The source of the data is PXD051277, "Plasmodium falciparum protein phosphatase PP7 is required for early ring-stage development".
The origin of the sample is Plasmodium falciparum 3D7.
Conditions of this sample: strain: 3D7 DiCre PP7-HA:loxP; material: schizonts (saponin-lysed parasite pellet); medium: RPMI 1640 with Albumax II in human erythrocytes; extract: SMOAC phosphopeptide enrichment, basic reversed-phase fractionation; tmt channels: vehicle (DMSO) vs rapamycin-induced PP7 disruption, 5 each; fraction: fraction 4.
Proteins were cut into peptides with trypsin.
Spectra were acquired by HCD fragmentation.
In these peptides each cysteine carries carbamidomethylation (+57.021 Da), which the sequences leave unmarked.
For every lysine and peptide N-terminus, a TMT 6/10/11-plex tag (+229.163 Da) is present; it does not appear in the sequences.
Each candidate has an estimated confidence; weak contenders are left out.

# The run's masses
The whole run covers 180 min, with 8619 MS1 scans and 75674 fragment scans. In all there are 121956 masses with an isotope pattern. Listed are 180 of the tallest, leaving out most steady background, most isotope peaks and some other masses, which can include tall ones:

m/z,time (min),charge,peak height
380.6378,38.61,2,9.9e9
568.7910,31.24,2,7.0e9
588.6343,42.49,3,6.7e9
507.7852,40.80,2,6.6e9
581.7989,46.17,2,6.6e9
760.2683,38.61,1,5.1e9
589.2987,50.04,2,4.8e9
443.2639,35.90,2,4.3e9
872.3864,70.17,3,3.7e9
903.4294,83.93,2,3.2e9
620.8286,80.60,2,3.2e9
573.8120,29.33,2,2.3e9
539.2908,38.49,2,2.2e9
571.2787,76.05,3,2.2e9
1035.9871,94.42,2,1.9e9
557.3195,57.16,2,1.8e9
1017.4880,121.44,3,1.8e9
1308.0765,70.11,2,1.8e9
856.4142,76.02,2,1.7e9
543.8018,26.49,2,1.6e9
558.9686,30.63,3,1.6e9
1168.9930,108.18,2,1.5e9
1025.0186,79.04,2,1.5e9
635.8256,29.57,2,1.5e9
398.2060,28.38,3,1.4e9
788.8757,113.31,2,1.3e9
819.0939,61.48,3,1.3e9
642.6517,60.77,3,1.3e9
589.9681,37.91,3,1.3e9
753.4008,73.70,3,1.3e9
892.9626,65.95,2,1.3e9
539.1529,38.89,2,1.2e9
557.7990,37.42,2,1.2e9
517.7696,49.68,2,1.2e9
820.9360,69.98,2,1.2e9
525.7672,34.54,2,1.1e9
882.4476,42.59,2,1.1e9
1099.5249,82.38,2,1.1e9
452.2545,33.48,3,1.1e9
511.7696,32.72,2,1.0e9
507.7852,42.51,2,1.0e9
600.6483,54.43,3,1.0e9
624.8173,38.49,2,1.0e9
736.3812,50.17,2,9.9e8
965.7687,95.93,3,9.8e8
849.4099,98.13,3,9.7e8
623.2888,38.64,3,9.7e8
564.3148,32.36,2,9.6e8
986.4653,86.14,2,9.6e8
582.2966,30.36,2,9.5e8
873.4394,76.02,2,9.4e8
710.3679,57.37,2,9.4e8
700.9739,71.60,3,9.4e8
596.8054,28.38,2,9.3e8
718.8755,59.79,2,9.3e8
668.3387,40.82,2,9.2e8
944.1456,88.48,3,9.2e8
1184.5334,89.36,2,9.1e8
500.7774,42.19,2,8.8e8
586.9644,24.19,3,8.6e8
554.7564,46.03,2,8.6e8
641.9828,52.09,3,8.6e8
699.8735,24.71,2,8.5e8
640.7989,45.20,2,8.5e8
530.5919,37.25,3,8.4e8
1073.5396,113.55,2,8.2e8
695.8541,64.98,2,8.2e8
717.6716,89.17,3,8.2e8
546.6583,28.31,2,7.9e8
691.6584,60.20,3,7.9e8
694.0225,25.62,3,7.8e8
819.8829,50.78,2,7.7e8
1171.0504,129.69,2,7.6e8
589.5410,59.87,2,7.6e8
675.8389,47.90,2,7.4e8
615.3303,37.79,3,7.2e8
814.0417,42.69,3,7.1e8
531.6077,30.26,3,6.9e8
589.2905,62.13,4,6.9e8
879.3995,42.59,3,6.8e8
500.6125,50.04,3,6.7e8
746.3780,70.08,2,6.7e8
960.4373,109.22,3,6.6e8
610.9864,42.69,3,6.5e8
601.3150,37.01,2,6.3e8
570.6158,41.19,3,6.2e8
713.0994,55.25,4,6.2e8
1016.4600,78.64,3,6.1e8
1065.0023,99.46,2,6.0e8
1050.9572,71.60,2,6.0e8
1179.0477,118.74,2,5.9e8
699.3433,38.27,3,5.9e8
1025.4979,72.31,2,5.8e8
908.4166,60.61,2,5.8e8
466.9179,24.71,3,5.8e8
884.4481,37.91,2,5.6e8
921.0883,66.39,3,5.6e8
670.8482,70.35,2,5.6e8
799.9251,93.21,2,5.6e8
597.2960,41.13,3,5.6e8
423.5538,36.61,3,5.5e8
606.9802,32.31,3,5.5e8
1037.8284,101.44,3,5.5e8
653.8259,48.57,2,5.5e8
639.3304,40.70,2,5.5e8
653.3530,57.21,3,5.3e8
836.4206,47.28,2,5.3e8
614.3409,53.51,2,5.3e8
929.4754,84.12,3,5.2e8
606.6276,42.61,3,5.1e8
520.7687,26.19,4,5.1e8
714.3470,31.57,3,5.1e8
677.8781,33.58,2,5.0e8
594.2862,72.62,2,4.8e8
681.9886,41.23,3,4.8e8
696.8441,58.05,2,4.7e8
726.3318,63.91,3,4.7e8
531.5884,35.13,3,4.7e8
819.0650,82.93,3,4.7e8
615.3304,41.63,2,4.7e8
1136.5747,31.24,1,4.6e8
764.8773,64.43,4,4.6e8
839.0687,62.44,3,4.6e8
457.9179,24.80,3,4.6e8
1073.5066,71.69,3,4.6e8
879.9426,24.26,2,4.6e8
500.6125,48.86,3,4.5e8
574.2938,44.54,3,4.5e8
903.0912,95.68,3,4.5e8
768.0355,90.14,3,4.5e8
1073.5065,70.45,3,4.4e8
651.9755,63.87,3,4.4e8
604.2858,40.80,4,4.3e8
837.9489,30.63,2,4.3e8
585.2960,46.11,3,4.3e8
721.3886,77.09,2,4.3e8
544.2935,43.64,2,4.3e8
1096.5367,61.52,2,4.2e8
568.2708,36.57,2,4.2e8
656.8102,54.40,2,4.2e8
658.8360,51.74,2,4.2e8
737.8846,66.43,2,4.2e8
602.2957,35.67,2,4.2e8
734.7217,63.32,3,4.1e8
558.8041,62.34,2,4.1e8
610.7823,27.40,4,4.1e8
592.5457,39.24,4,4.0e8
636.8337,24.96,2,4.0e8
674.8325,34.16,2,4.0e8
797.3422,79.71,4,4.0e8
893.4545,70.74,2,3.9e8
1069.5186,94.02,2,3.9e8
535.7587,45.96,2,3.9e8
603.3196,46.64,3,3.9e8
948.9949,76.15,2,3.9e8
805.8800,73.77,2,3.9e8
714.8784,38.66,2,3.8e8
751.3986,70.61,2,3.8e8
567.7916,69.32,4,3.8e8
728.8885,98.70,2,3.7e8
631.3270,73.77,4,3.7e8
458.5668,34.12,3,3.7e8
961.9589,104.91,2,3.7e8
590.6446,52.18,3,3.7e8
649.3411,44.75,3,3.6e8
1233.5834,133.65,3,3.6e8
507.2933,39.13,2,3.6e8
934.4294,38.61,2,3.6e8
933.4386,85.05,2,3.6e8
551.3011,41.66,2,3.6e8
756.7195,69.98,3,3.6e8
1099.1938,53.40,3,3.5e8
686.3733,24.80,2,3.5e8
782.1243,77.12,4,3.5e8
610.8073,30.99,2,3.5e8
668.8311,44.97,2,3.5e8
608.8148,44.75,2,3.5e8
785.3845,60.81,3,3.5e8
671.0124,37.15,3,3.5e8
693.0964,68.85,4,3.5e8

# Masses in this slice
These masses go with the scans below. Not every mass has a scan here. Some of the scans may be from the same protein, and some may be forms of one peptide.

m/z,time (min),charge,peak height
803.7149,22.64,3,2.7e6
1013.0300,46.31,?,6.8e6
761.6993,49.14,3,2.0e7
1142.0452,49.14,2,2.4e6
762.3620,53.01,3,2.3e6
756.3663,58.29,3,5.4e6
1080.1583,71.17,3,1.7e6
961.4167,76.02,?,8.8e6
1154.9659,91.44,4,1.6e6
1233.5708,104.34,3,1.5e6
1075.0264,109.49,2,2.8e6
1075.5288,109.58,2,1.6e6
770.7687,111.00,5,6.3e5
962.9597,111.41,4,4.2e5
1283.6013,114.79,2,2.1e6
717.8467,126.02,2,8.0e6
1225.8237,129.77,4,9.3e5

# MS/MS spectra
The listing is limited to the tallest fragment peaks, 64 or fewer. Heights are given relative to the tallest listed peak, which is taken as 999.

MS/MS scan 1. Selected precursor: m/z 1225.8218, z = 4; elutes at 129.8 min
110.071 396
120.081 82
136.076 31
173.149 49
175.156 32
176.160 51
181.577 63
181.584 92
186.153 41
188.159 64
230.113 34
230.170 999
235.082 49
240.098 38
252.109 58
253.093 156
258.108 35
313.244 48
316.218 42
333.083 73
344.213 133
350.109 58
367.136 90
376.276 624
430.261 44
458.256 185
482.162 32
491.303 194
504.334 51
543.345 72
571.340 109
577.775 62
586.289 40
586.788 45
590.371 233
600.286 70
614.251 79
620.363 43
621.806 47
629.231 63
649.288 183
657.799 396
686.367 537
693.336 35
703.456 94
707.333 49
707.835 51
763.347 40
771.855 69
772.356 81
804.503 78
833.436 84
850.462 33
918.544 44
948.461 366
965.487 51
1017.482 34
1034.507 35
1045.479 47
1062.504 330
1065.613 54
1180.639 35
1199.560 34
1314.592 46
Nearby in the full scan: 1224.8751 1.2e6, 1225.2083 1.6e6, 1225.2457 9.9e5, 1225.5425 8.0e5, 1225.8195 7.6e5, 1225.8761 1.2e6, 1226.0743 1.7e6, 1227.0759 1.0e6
Identified fragments: 376.276: y1 +K | 491.303: y2 +D | 590.371: y3 +V | 703.456: y4 +I | 804.503: y5 +T | 918.544: y6 +N | 1065.613: y7 +F | 1180.639: y8 +D | 344.213: b1 +N | 458.256: b2 +N | 571.340: b3 +L | 686.367: b4 +D | 833.436: b5 +F | 948.461: b6 +D | 1062.504: b7 +N | 1199.560: b8 +H | 600.286: b8++ | 1314.592: b9 +D | 657.799: b9++ | 707.333: b10++ +V | 771.855: b11++ +E | 1045.479: b7-NH3 | 649.288: b9-NH3++ | 763.347: b11-NH3++ | 316.218: a1 | 430.261: a2 | 543.345: a3 | 1034.507: a7 | 230.113: int(QT) | 240.098: int(EQ-H2O) | 252.109: int(NH) | 253.093: int(HD) | 258.108: int(EQ) | 367.136: int(DNH) | 482.162: int(DNHD) | 110.071: imm(H) | 120.081: imm(F) | 230.170: whole tag | 707.835: b10++ M+1 | 772.356: b11++ M+1
Likeliest peptide: NNLDFDNHDVEQTTQELS(ph)DVKES(ph)SQIDDFNTIVDK, 0.15; or NNLDFDNHDVEQTTQELSDVKES(ph)S(ph)QIDDFNTIVDK, 0.15; or NNLDFDNHDVEQTTQELS(ph)DVKESS(ph)QIDDFNTIVDK, 0.10; or NNLDFDNHDVEQT(ph)TQELS(ph)DVKESSQIDDFNTIVDK, 0.10
Source protein: Putative rRNA methyltransferase (PF3D7_1354300, Q8IDF8), if the peptide is right

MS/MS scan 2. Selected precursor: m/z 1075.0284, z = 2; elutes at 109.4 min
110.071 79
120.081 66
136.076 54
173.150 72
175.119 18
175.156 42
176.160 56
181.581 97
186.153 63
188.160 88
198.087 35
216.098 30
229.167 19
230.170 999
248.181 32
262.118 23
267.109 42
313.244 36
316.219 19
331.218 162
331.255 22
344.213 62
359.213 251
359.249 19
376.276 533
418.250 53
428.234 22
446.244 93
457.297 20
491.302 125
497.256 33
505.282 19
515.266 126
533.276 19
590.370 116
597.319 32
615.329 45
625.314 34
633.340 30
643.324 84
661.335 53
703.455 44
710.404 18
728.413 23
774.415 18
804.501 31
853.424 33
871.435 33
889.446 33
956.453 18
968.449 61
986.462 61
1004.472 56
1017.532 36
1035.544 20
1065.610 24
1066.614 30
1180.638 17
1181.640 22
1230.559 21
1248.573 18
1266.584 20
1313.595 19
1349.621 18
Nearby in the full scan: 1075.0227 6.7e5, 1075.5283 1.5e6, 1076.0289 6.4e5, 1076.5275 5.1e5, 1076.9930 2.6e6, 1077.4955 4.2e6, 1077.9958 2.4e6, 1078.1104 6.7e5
Identified fragments: 376.276: y1 +K | 491.302: y2 +D | 590.370: y3 +V | 703.455: y4 +I | 359.213: b1 +E | 446.244: b2 +S | 533.276: b3 +S | 661.335: b4 +Q | 774.415: b5 +I | 889.446: b6 +D | 1004.472: b7 +D | 359.249: y1-NH3 | 428.234: b2-H2O | 515.266: b3-H2O | 643.324: b4-H2O | 871.435: b6-H2O | 986.462: b7-H2O | 331.218: a1 | 418.250: a2 | 505.282: a3 | 633.340: a4 | 198.087: int(SQ-H2O) | 216.098: int(SQ) | 262.118: int(FN) | 120.081: imm(F) | 230.170: whole tag
Likeliest peptide: ESSQIDDFNT(ph)IVDK, 0.95
Source protein: Putative rRNA methyltransferase (PF3D7_1354300, Q8IDF8)

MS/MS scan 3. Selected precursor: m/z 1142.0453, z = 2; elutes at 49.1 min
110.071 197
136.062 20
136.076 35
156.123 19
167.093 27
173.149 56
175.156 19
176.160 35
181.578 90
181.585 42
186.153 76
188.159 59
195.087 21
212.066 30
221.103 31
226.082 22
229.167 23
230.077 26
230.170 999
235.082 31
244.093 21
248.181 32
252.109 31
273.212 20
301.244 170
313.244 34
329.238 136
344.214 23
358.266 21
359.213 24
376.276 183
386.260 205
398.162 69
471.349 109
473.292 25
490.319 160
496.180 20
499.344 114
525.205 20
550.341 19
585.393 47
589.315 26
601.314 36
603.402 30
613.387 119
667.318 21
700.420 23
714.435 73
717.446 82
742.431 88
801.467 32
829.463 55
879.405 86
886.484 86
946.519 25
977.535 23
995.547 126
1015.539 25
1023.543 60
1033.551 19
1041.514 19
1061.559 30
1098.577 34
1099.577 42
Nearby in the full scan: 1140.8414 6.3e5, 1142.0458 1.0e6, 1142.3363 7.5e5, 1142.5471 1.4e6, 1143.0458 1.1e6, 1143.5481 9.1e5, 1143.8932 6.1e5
Identified fragments: 376.276: y1 +K | 490.319: y2 +N | 603.402: y3 +I | 717.446: y4 +N | 946.519: y6 +ND | 329.238: b1 +V | 386.260: b2 +G | 499.344: b3 +I | 613.387: b4 +N | 742.431: b5 +E | 829.463: b6 +S | 886.484: b7 +G | 1023.543: b8 +H | 473.292: y2-NH3 | 585.393: y3-H2O | 700.420: y4-NH3 | 1015.539: y7-H3PO4 | 301.244: a1 | 358.266: a2 | 471.349: a3 | 714.435: a5 | 801.467: a6 | 995.547: a8 | 167.093: int(GH-CO) | 195.087: int(GH) | 226.082: int(NE-H2O) | 230.077: int(ND) | 244.093: int(NE) | 110.071: imm(H) | 230.170: whole tag
Likeliest peptide: VGINESGHM(ox)S(ph)NDNINK, 0.99
Source protein: SUZ domain-containing protein, putative (PF3D7_0218200, C6S3B8)

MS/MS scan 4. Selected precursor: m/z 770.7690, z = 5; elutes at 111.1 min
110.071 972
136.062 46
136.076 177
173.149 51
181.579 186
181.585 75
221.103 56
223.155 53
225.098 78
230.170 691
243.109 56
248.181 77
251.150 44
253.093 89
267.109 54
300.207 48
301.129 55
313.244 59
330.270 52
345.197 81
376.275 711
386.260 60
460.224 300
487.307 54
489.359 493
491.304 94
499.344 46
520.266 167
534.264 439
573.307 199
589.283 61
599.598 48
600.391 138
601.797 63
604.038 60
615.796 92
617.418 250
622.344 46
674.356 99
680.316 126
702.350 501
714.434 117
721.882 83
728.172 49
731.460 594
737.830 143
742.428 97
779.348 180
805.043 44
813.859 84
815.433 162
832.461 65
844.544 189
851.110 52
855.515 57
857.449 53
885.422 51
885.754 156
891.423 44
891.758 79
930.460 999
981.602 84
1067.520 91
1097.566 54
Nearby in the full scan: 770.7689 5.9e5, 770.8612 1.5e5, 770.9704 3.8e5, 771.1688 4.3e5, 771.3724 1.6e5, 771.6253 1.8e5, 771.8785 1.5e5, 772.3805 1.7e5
Identified fragments: 376.275: y1 +K | 489.359: y2 +L | 617.418: y3 +Q | 731.460: y4 +N | 844.544: y5 +L | 981.602: y6 +H | 491.304: y6++ | 855.515: y10++ | 345.197: b1 +D | 460.224: b2 +D | 573.307: b3 +L | 702.350: b4 +E | 815.433: b5 +I | 930.460: b6 +D | 1067.520: b7 +H | 534.264: b7++ | 615.796: b8++ +Y | 680.316: b9++ +E | 737.830: b10++ +D | 600.391: y3-NH3 | 714.434: y4-NH3 | 779.348: b11-H3PO4++ | 674.356: a4 | 223.155: int(HL-CO) | 225.098: int(DH-CO) | 243.109: int(NQ) | 251.150: int(HL) | 253.093: int(DH) | 267.109: int(EH) | 301.129: int(HY) | 487.307: int(EK) | 110.071: imm(H) | 136.076: imm(Y) | 230.170: whole tag
Likeliest peptide: DDLEIDHYEDT(ph)SS(ph)ETEKLEHLNQLK selected as M+1, 0.30; or DDLEIDHYEDT(ph)SSET(ph)EKLEHLNQLK selected as M+1, 0.25; or DDLEIDHYEDT(ph)S(ph)SETEKLEHLNQLK selected as M+1, 0.25; or DDLEIDHYEDTS(ph)S(ph)ETEKLEHLNQLK selected as M+1, 0.05
Source protein: Putative rRNA methyltransferase (PF3D7_1354300, Q8IDF8)

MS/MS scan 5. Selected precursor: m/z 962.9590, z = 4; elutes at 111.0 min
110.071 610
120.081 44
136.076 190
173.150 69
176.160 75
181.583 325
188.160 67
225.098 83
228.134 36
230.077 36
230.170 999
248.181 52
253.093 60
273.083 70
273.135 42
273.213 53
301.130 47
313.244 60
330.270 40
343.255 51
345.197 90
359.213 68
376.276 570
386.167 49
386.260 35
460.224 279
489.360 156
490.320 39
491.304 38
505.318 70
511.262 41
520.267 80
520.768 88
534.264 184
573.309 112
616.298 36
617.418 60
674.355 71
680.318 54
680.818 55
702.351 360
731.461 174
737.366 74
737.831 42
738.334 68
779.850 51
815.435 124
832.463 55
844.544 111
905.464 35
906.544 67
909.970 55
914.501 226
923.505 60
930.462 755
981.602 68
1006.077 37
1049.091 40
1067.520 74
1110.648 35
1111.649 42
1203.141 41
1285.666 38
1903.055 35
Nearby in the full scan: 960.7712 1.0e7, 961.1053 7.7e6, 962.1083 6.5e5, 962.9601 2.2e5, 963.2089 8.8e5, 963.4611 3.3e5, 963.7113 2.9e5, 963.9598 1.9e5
Identified fragments: 376.276: y1 +K | 489.360: y2 +L | 617.418: y3 +Q | 731.461: y4 +N | 844.544: y5 +L | 981.602: y6 +H | 491.304: y6++ | 1110.648: y7 +E | 345.197: b1 +D | 460.224: b2 +D | 573.309: b3 +L | 702.351: b4 +E | 815.435: b5 +I | 930.462: b6 +D | 1067.520: b7 +H | 534.264: b7++ | 680.318: b9++ +YE | 737.831: b10++ +D | 674.355: a4 | 225.098: int(DH-CO) | 228.134: int(LN) | 253.093: int(DH) | 273.135: int(HY-CO) | 301.130: int(HY) | 110.071: imm(H) | 136.076: imm(Y) | 230.170: whole tag | 680.818: b9++ M+1 | 738.334: b10++ M+1 | 1111.649: y7 M+1
Likeliest peptide: DDLEIDHYEDTS(ph)S(ph)ETEKLEHLNQLK, 0.25; or DDLEIDHYEDTSS(ph)ET(ph)EKLEHLNQLK, 0.15; or DDLEIDHYEDT(ph)S(ph)SETEKLEHLNQLK, 0.15; or DDLEIDHYEDT(ph)SS(ph)ETEKLEHLNQLK, 0.15
Source protein: Putative rRNA methyltransferase (PF3D7_1354300, Q8IDF8), if the peptide is right

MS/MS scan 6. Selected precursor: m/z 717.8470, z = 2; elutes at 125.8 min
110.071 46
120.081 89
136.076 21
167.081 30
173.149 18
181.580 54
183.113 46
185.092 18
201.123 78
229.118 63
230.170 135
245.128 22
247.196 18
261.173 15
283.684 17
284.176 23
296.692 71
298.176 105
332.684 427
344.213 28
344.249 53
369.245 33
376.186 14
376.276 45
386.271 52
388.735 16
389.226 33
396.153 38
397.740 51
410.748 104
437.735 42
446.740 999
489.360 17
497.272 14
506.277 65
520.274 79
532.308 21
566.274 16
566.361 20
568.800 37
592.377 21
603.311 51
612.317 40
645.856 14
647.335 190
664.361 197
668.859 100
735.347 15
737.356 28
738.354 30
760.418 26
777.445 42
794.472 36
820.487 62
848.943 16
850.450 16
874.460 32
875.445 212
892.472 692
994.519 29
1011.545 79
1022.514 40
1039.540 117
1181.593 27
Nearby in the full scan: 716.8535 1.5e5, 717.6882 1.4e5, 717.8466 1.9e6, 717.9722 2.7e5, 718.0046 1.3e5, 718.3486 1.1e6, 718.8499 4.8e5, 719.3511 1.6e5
Identified fragments: 396.153: y3 +PS(ph)L | 386.271: b1 +R | 664.361: b3 +YD | 777.445: b4 +I | 389.226: b4++ | 892.472: b5 +D | 446.740: b5++ | 1039.540: b6 +F | 520.274: b6++ | 568.800: b7++ +P | 201.123: y2-H3PO4 | 298.176: y3-H3PO4 | 532.308: b2-NH3 | 647.335: b3-NH3 | 760.418: b4-NH3 | 874.460: b5-H2O | 875.445: b5-NH3 | 437.735: b5-H2O++ | 1022.514: b6-NH3 | 603.311: b8-H3PO4++ | 1011.545: a6 | 668.859: prec-H3PO4++ | 229.118: int(DI) | 245.128: int(FP) | 376.186: int(IDF) | 120.081: imm(F) | 136.076: imm(Y) | 230.170: whole tag
Likeliest peptide: RYDIDFPS(ph)L, 0.99
Source protein: SUZ domain-containing protein, putative (PF3D7_0218200, C6S3B8)

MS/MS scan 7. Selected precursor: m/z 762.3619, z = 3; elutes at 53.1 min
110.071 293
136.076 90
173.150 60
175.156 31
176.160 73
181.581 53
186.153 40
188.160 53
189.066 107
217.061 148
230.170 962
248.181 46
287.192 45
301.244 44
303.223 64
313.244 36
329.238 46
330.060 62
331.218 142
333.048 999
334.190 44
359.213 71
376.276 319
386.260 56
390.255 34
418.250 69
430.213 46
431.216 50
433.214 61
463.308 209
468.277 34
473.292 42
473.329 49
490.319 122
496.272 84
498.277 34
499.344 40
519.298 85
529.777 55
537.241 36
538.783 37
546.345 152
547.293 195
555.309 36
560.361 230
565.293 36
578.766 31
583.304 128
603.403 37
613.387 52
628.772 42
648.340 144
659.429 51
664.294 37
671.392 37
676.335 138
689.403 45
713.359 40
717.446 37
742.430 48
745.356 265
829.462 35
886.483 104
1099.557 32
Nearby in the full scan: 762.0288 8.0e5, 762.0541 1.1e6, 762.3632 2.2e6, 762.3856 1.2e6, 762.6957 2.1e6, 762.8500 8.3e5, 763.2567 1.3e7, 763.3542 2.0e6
Identified fragments: 376.276: y1 +K | 490.319: y2 +N | 603.403: y3 +I | 717.446: y4 +N | 329.238: b1 +V | 386.260: b2 +G | 499.344: b3 +I | 613.387: b4 +N | 742.430: b5 +E | 829.462: b6 +S | 886.483: b7 +G | 473.292: y2-NH3 | 301.244: a1 | 110.071: imm(H) | 230.170: whole tag
Likeliest peptide: VGINESGHM(ox)S(ph)N(deam)DNINK selected as M+1, 0.80
Source protein: SUZ domain-containing protein, putative (PF3D7_0218200, C6S3B8), if the peptide is right

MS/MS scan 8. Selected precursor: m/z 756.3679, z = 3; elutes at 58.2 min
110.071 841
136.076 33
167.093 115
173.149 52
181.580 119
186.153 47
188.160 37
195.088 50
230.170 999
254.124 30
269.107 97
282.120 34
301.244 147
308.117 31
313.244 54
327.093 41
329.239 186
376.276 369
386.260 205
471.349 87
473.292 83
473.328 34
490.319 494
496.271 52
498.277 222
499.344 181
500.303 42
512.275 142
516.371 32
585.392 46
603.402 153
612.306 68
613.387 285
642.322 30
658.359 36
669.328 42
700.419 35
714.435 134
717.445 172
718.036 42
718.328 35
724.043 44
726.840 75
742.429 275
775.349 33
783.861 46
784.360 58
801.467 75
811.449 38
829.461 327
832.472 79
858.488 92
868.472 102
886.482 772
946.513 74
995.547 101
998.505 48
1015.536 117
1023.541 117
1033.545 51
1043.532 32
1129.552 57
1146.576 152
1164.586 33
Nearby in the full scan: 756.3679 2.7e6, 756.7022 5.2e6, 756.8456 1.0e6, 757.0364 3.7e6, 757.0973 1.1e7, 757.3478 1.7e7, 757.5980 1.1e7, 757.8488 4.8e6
Relative to scan 3, the neutral mass is about 15.99 Da lighter. Shared peaks include scan 3's b6, b7, b8, y1, y2, y3, y4 and y6.
Identified fragments: 376.276: y1 +K | 490.319: y2 +N | 603.402: y3 +I | 717.445: y4 +N | 832.472: y5 +D | 946.513: y6 +N | 329.239: b1 +V | 386.260: b2 +G | 499.344: b3 +I | 613.387: b4 +N | 742.429: b5 +E | 829.461: b6 +S | 886.482: b7 +G | 1023.541: b8 +H | 512.275: b8++ | 473.292: y2-NH3 | 585.392: y3-H2O | 700.419: y4-NH3 | 1015.536: y7-H3PO4 | 1146.576: y8-H3PO4 | 642.322: y9-H3PO4++ | 811.449: b6-H2O | 868.472: b7-H2O | 612.306: b10-H3PO4++ | 669.328: b11-H3PO4++ | 726.840: b12-H3PO4++ | 783.861: b13-H3PO4++ | 301.244: a1 | 471.349: a3 | 714.435: a5 | 801.467: a6 | 858.488: a7 | 995.547: a8 | 167.093: int(GH-CO) | 195.088: int(GH) | 269.107: int(HM) | 282.120: int(SGH) | 110.071: imm(H) | 230.170: whole tag | 784.360: b13-H3PO4++ M+1
Likeliest peptide: VGINESGHMS(ph)NDNINK, 0.99
Source protein: SUZ domain-containing protein, putative (PF3D7_0218200, C6S3B8)

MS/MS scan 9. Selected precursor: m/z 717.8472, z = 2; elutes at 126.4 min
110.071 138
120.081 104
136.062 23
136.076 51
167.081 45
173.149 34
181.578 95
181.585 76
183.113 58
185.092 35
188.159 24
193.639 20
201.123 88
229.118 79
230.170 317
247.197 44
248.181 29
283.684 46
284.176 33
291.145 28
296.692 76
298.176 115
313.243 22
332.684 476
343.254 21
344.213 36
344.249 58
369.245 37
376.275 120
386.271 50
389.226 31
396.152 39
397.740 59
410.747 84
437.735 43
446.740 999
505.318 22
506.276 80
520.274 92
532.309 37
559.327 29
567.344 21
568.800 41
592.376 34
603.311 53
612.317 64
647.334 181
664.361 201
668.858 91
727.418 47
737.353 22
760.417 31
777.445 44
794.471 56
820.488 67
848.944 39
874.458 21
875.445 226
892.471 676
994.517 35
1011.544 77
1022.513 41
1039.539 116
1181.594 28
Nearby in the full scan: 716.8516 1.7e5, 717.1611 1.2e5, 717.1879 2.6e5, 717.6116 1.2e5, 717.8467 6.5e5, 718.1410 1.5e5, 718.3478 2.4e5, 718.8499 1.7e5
The same precursor as scan 6. The peaks in common include that scan's b4, b4++, b5, b5++, b6, b6++, b7++ and y3.
Identified fragments: 396.152: y3 +PS(ph)L | 386.271: b1 +R | 664.361: b3 +YD | 777.445: b4 +I | 389.226: b4++ | 892.471: b5 +D | 446.740: b5++ | 1039.539: b6 +F | 520.274: b6++ | 568.800: b7++ +P | 201.123: y2-H3PO4 | 298.176: y3-H3PO4 | 532.309: b2-NH3 | 647.334: b3-NH3 | 760.417: b4-NH3 | 874.458: b5-H2O | 875.445: b5-NH3 | 437.735: b5-H2O++ | 1022.513: b6-NH3 | 603.311: b8-H3PO4++ | 1011.544: a6 | 668.858: prec-H3PO4++ | 229.118: int(DI) | 120.081: imm(F) | 136.076: imm(Y) | 230.170: whole tag
Likeliest peptide: RYDIDFPS(ph)L, 0.99
Source protein: SUZ domain-containing protein, putative (PF3D7_0218200, C6S3B8)

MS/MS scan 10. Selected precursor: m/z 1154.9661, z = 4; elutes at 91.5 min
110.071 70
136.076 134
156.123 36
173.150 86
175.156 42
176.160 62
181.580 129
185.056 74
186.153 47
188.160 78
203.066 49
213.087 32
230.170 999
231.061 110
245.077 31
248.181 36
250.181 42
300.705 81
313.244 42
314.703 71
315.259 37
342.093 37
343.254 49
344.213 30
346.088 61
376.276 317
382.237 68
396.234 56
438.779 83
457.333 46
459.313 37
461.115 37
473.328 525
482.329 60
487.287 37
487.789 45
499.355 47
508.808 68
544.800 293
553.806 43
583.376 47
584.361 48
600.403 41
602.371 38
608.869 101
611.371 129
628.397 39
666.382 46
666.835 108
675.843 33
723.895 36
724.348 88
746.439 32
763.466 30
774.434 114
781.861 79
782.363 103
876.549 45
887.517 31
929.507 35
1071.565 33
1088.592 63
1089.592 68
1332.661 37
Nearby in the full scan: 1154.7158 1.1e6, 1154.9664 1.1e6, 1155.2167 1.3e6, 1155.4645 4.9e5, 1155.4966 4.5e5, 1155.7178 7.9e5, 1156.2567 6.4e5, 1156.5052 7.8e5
Identified fragments: 376.276: y1 +K | 473.328: y2 +P | 602.371: y3 +E | 608.869: y6++ +KEQ | 666.382: y7++ +D | 723.895: y8++ +D | 343.254: b1 +L | 499.355: b2 +R | 250.181: b2++ | 628.397: b3 +E | 314.703: b3++ | 396.234: b4++ +Y | 584.361: y3-H2O | 482.329: b2-NH3 | 611.371: b3-NH3 | 774.434: b4-NH3 | 887.517: b5-NH3 | 487.287: b6-H3PO4++ | 1088.592: b7-H3PO4 | 544.800: b7-H3PO4++ | 1332.661: b9-H3PO4 | 666.835: b9-H3PO4++ | 724.348: b10-H3PO4++ | 781.861: b11-H3PO4++ | 315.259: a1 | 600.403: a3 | 203.066: int(DD-CO) | 231.061: int(DD) | 245.077: int(DE) | 346.088: int(DDD) | 461.115: int(DDDD) | 136.076: imm(Y) | 230.170: whole tag | 487.789: b6-H3PO4++ M+1 | 782.363: b11-H3PO4++ M+1 | 1089.592: b7-H3PO4 M+1
Likeliest peptide: LREYLS(ph)DEDDDEDDDDDDDDDDDDDDKEQEPK selected as M+1, 0.90
Source protein: Putative rRNA methyltransferase (PF3D7_1354300, Q8IDF8)

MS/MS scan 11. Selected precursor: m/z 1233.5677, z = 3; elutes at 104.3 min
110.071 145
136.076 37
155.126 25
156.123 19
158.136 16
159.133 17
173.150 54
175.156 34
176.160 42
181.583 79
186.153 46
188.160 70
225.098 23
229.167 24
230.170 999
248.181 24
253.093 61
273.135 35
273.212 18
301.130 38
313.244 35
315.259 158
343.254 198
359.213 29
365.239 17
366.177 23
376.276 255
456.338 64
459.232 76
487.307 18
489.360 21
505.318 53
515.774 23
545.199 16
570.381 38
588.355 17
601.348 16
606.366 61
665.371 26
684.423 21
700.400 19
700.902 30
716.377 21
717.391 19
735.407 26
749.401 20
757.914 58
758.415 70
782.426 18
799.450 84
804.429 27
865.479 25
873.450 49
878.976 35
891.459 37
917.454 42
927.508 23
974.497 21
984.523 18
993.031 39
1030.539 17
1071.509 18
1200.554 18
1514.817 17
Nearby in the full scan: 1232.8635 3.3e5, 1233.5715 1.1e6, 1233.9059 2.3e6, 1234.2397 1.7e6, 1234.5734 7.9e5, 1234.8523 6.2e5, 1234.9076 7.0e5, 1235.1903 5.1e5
Identified fragments: 376.276: y1 +K | 505.318: y2 +E | 606.366: y3 +T | 735.407: y4 +E | 343.254: b1 +I | 456.338: b2 +L | 570.381: b3 +N | 684.423: b4 +N | 799.450: b5 +D | 927.508: b6 +Q | 700.400: b8++ +KD | 1514.817: b9 +D | 757.914: b9++ | 878.976: b11++ +LE | 993.031: b13++ +ID | 487.307: y2-H2O | 588.355: y3-H2O | 717.391: y4-H2O | 804.429: y5-H3PO4 | 891.459: y6-H3PO4 | 782.426: b5-NH3 | 749.401: b9-NH3++ | 984.523: b13-NH3++ | 315.259: a1 | 225.098: int(DH-CO) | 253.093: int(DH) | 273.135: int(HY-CO) | 301.130: int(HY) | 366.177: int(IDH) | 545.199: int(DHYE) | 601.348: int(DQK) | 716.377: int(DQKD) | 110.071: imm(H) | 136.076: imm(Y) | 230.170: whole tag | 700.902: b8++ M+1 | 758.415: b9++ M+1
Likeliest peptide: ILNNDQKDDLEIDHYEDT(ph)SS(ph)ETEK, 0.45; or ILNNDQKDDLEIDHY(ph)EDTSS(ph)ETEK, 0.25; or ILNNDQKDDLEIDHYEDT(ph)S(ph)SETEK, 0.10; or ILNNDQKDDLEIDHY(ph)EDTS(ph)SETEK, 0.05
Source protein: Putative rRNA methyltransferase (PF3D7_1354300, Q8IDF8)

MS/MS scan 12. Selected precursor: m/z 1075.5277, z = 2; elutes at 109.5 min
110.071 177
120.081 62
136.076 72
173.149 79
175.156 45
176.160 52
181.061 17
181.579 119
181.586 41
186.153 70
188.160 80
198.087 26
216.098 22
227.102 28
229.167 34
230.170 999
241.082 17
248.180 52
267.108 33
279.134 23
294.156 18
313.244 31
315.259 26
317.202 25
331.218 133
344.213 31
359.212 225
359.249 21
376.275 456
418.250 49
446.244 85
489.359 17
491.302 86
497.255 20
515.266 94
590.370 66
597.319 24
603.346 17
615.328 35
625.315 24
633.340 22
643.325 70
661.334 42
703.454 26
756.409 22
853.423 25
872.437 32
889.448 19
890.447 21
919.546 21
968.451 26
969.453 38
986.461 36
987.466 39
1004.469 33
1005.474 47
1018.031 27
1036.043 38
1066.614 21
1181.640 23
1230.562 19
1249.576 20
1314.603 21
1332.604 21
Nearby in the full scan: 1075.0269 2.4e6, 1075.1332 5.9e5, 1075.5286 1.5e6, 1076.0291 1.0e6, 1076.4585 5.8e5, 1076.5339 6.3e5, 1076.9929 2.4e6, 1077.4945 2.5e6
Identified fragments: 376.275: y1 +K | 491.302: y2 +D | 590.370: y3 +V | 703.454: y4 +I | 359.212: b1 +E | 446.244: b2 +S | 661.334: b4 +SQ | 889.448: b6 +ID | 1004.469: b7 +D | 359.249: y1-NH3 | 515.266: b3-H2O | 643.325: b4-H2O | 756.409: b5-H2O | 986.461: b7-H2O | 331.218: a1 | 418.250: a2 | 633.340: a4 | 120.081: imm(F) | 230.170: whole tag | 890.447: b6 M+1 | 987.466: b7-H2O M+1 | 1005.474: b7 M+1
Likeliest peptide: ESSQIDDFNT(ph)IVDK selected as M+1, 0.99
Source protein: Putative rRNA methyltransferase (PF3D7_1354300, Q8IDF8)

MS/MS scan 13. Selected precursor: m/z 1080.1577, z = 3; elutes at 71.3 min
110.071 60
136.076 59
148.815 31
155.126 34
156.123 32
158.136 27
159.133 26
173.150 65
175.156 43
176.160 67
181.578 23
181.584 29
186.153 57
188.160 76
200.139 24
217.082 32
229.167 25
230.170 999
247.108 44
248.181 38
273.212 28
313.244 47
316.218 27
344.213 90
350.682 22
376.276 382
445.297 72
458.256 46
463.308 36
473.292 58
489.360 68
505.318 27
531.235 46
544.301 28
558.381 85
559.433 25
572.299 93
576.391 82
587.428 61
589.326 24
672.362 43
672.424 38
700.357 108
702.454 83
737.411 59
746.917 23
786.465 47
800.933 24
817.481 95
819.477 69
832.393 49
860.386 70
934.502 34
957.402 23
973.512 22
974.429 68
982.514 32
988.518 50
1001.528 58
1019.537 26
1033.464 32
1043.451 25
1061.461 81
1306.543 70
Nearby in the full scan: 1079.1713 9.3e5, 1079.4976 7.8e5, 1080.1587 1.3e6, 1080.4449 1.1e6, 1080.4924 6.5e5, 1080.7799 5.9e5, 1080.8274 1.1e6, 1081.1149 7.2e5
Identified fragments: 376.276: y1 +K | 489.360: y2 +I | 576.391: y3 +S | 819.477: y5 +NE | 934.502: y6 +D | 587.428: b1 +K | 702.454: b2 +D | 817.481: b3 +D | 558.381: y3-H2O | 344.213: y4-H2O++ | 1001.528: b5-H3PO4 | 737.411: b7-H3PO4++ | 559.433: a1 | 230.170: whole tag
Likeliest peptide: KDDS(ph)DKDGS(ph)IS(ph)NDDNESIK, 0.85
Source protein: Putative rRNA methyltransferase (PF3D7_1354300, Q8IDF8)

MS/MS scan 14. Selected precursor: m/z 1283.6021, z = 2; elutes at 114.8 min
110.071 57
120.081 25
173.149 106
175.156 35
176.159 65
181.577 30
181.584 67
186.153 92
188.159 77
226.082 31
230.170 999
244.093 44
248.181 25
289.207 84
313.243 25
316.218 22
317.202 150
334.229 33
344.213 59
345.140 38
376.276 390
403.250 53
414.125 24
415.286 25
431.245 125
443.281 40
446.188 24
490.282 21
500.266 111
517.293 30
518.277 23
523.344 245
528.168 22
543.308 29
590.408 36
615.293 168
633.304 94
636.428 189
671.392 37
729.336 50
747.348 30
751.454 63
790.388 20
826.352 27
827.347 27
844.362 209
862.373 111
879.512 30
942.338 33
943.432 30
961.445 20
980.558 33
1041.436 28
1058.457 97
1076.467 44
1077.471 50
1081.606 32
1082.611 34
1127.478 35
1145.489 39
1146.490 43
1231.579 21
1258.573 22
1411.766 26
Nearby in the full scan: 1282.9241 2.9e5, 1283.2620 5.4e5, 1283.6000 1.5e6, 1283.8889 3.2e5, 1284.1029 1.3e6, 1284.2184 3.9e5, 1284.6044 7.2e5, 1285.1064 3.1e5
Identified fragments: 376.276: y1 +K | 523.344: y2 +F | 636.428: y3 +I | 751.454: y4 +D | 879.512: y5 +Q | 980.558: y6 +T | 1081.606: y7 +T | 317.202: b1 +S | 431.245: b2 +N | 518.277: b3 +S | 633.304: b4 +D | 747.348: b5 +N | 862.373: b6 +D | 961.445: b7 +V | 1076.467: b8 +D | 500.266: b3-H2O | 615.293: b4-H2O | 729.336: b5-H2O | 844.362: b6-H2O | 943.432: b7-H2O | 1058.457: b8-H2O | 1145.489: b9-H3PO4 | 1258.573: b10-H3PO4 | 289.207: a1 | 403.250: a2 | 490.282: a3 | 244.093: int(QD) | 345.140: int(TQD) | 446.188: int(TTQD) | 120.081: imm(F) | 230.170: whole tag | 1077.471: b8 M+1 | 1082.611: y7 M+1 | 1146.490: b9-H3PO4 M+1
Likeliest peptide: SNSDNDVDS(ph)LETTQDIFK, 0.98
Source protein: Putative rRNA methyltransferase (PF3D7_1354300, Q8IDF8)

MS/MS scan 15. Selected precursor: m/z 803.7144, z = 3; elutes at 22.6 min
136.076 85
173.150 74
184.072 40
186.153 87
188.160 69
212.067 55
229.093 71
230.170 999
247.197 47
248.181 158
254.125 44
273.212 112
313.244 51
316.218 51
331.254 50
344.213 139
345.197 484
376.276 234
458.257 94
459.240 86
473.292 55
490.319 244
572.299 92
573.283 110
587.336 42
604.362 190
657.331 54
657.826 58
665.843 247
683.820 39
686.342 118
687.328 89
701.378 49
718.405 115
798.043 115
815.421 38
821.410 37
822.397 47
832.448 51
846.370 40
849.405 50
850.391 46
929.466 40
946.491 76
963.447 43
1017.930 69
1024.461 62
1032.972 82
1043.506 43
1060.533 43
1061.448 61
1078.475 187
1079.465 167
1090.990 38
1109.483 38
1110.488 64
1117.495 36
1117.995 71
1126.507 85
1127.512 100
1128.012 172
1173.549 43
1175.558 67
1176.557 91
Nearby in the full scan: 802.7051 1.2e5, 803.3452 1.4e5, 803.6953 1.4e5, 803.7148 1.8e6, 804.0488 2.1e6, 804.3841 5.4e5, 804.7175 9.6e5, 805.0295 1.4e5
Identified fragments: 376.276: y1 +K | 490.319: y2 +N | 604.362: y3 +N | 718.405: y4 +N | 832.448: y5 +N | 946.491: y6 +N | 1060.533: y7 +N | 344.213: b1 +N | 458.257: b2 +N | 572.299: b3 +N | 686.342: b4 +N | 849.405: b5 +Y | 963.447: b6 +N | 1078.475: b7 +D | 846.370: b12++ | 473.292: y2-NH3 | 587.336: y3-NH3 | 701.378: y4-NH3 | 815.421: y5-NH3 | 929.466: y6-NH3 | 1043.506: y7-NH3 | 657.826: y9-NH3++ | 1024.461: y15-H2O++ | 1061.448: b7-NH3 | 316.218: a1 | 821.410: a5 | 798.043: prec-NH3+++ | 136.076: imm(Y) | 230.170: whole tag
Likeliest peptide: NNNNYNDNR(cit)NNNNNNK, 0.50; or N(deam)NNNYNDNRNNNNNNK, 0.15; or NNNNYNDN(deam)RNNNNNNK, 0.10; or NNNNYN(deam)DNRNNNNNNK, 0.05
Source protein: SUZ domain-containing protein, putative (PF3D7_0218200, C6S3B8), if the peptide is right

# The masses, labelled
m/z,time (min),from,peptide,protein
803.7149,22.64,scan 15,NNNNYNDNR(cit)NNNNNNK (only a guess),"SUZ domain-containing protein, putative (C6S3B8), if the peptide is right"
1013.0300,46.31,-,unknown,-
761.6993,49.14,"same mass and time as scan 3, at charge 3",VGINESGHM(ox)S(ph)NDNINK,"SUZ domain-containing protein, putative (C6S3B8)"
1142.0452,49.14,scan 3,VGINESGHM(ox)S(ph)NDNINK,"SUZ domain-containing protein, putative (C6S3B8)"
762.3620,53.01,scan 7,VGINESGHM(ox)S(ph)N(deam)DNINK selected as M+1 (uncertain),"SUZ domain-containing protein, putative (C6S3B8), if the peptide is right"
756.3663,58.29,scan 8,VGINESGHMS(ph)NDNINK,"SUZ domain-containing protein, putative (C6S3B8)"
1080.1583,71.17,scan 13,KDDS(ph)DKDGS(ph)IS(ph)NDDNESIK,Putative rRNA methyltransferase (Q8IDF8)
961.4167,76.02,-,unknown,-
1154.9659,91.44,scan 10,LREYLS(ph)DEDDDEDDDDDDDDDDDDDDKEQEPK selected as M+1,Putative rRNA methyltransferase (Q8IDF8)
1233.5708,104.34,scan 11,ILNNDQKDDLEIDHYEDT(ph)SS(ph)ETEK (site uncertain),Putative rRNA methyltransferase (Q8IDF8)
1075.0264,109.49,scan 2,ESSQIDDFNT(ph)IVDK,Putative rRNA methyltransferase (Q8IDF8)
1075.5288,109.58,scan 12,ESSQIDDFNT(ph)IVDK selected as M+1,Putative rRNA methyltransferase (Q8IDF8)
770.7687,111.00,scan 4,DDLEIDHYEDT(ph)SS(ph)ETEKLEHLNQLK selected as M+1 (site uncertain),Putative rRNA methyltransferase (Q8IDF8)
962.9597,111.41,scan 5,DDLEIDHYEDTS(ph)S(ph)ETEKLEHLNQLK (only a guess),"Putative rRNA methyltransferase (Q8IDF8), if the peptide is right"
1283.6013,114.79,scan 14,SNSDNDVDS(ph)LETTQDIFK,Putative rRNA methyltransferase (Q8IDF8)
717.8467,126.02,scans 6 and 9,RYDIDFPS(ph)L,"SUZ domain-containing protein, putative (C6S3B8)"
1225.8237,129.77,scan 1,NNLDFDNHDVEQTTQELS(ph)DVKES(ph)SQIDDFNTIVDK (only a guess),"Putative rRNA methyltransferase (Q8IDF8), if the peptide is right"

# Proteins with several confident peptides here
- Scans 2, 4, 10, 11, 12, 13 and 14: 6 peptides of Putative rRNA methyltransferase (PF3D7_1354300, Q8IDF8). These scans cover residues 403-416, 508-539, 607-638, 654-671 and 737-755 of its 1019 residues. Scans 1 and 5 may belong here too.
- Scans 3, 6, 8 and 9: 2 peptides of SUZ domain-containing protein, putative (PF3D7_0218200, C6S3B8). These scans cover residues 42-57 and 799-807 of its 807 residues. Scans 7 and 15 may belong here too.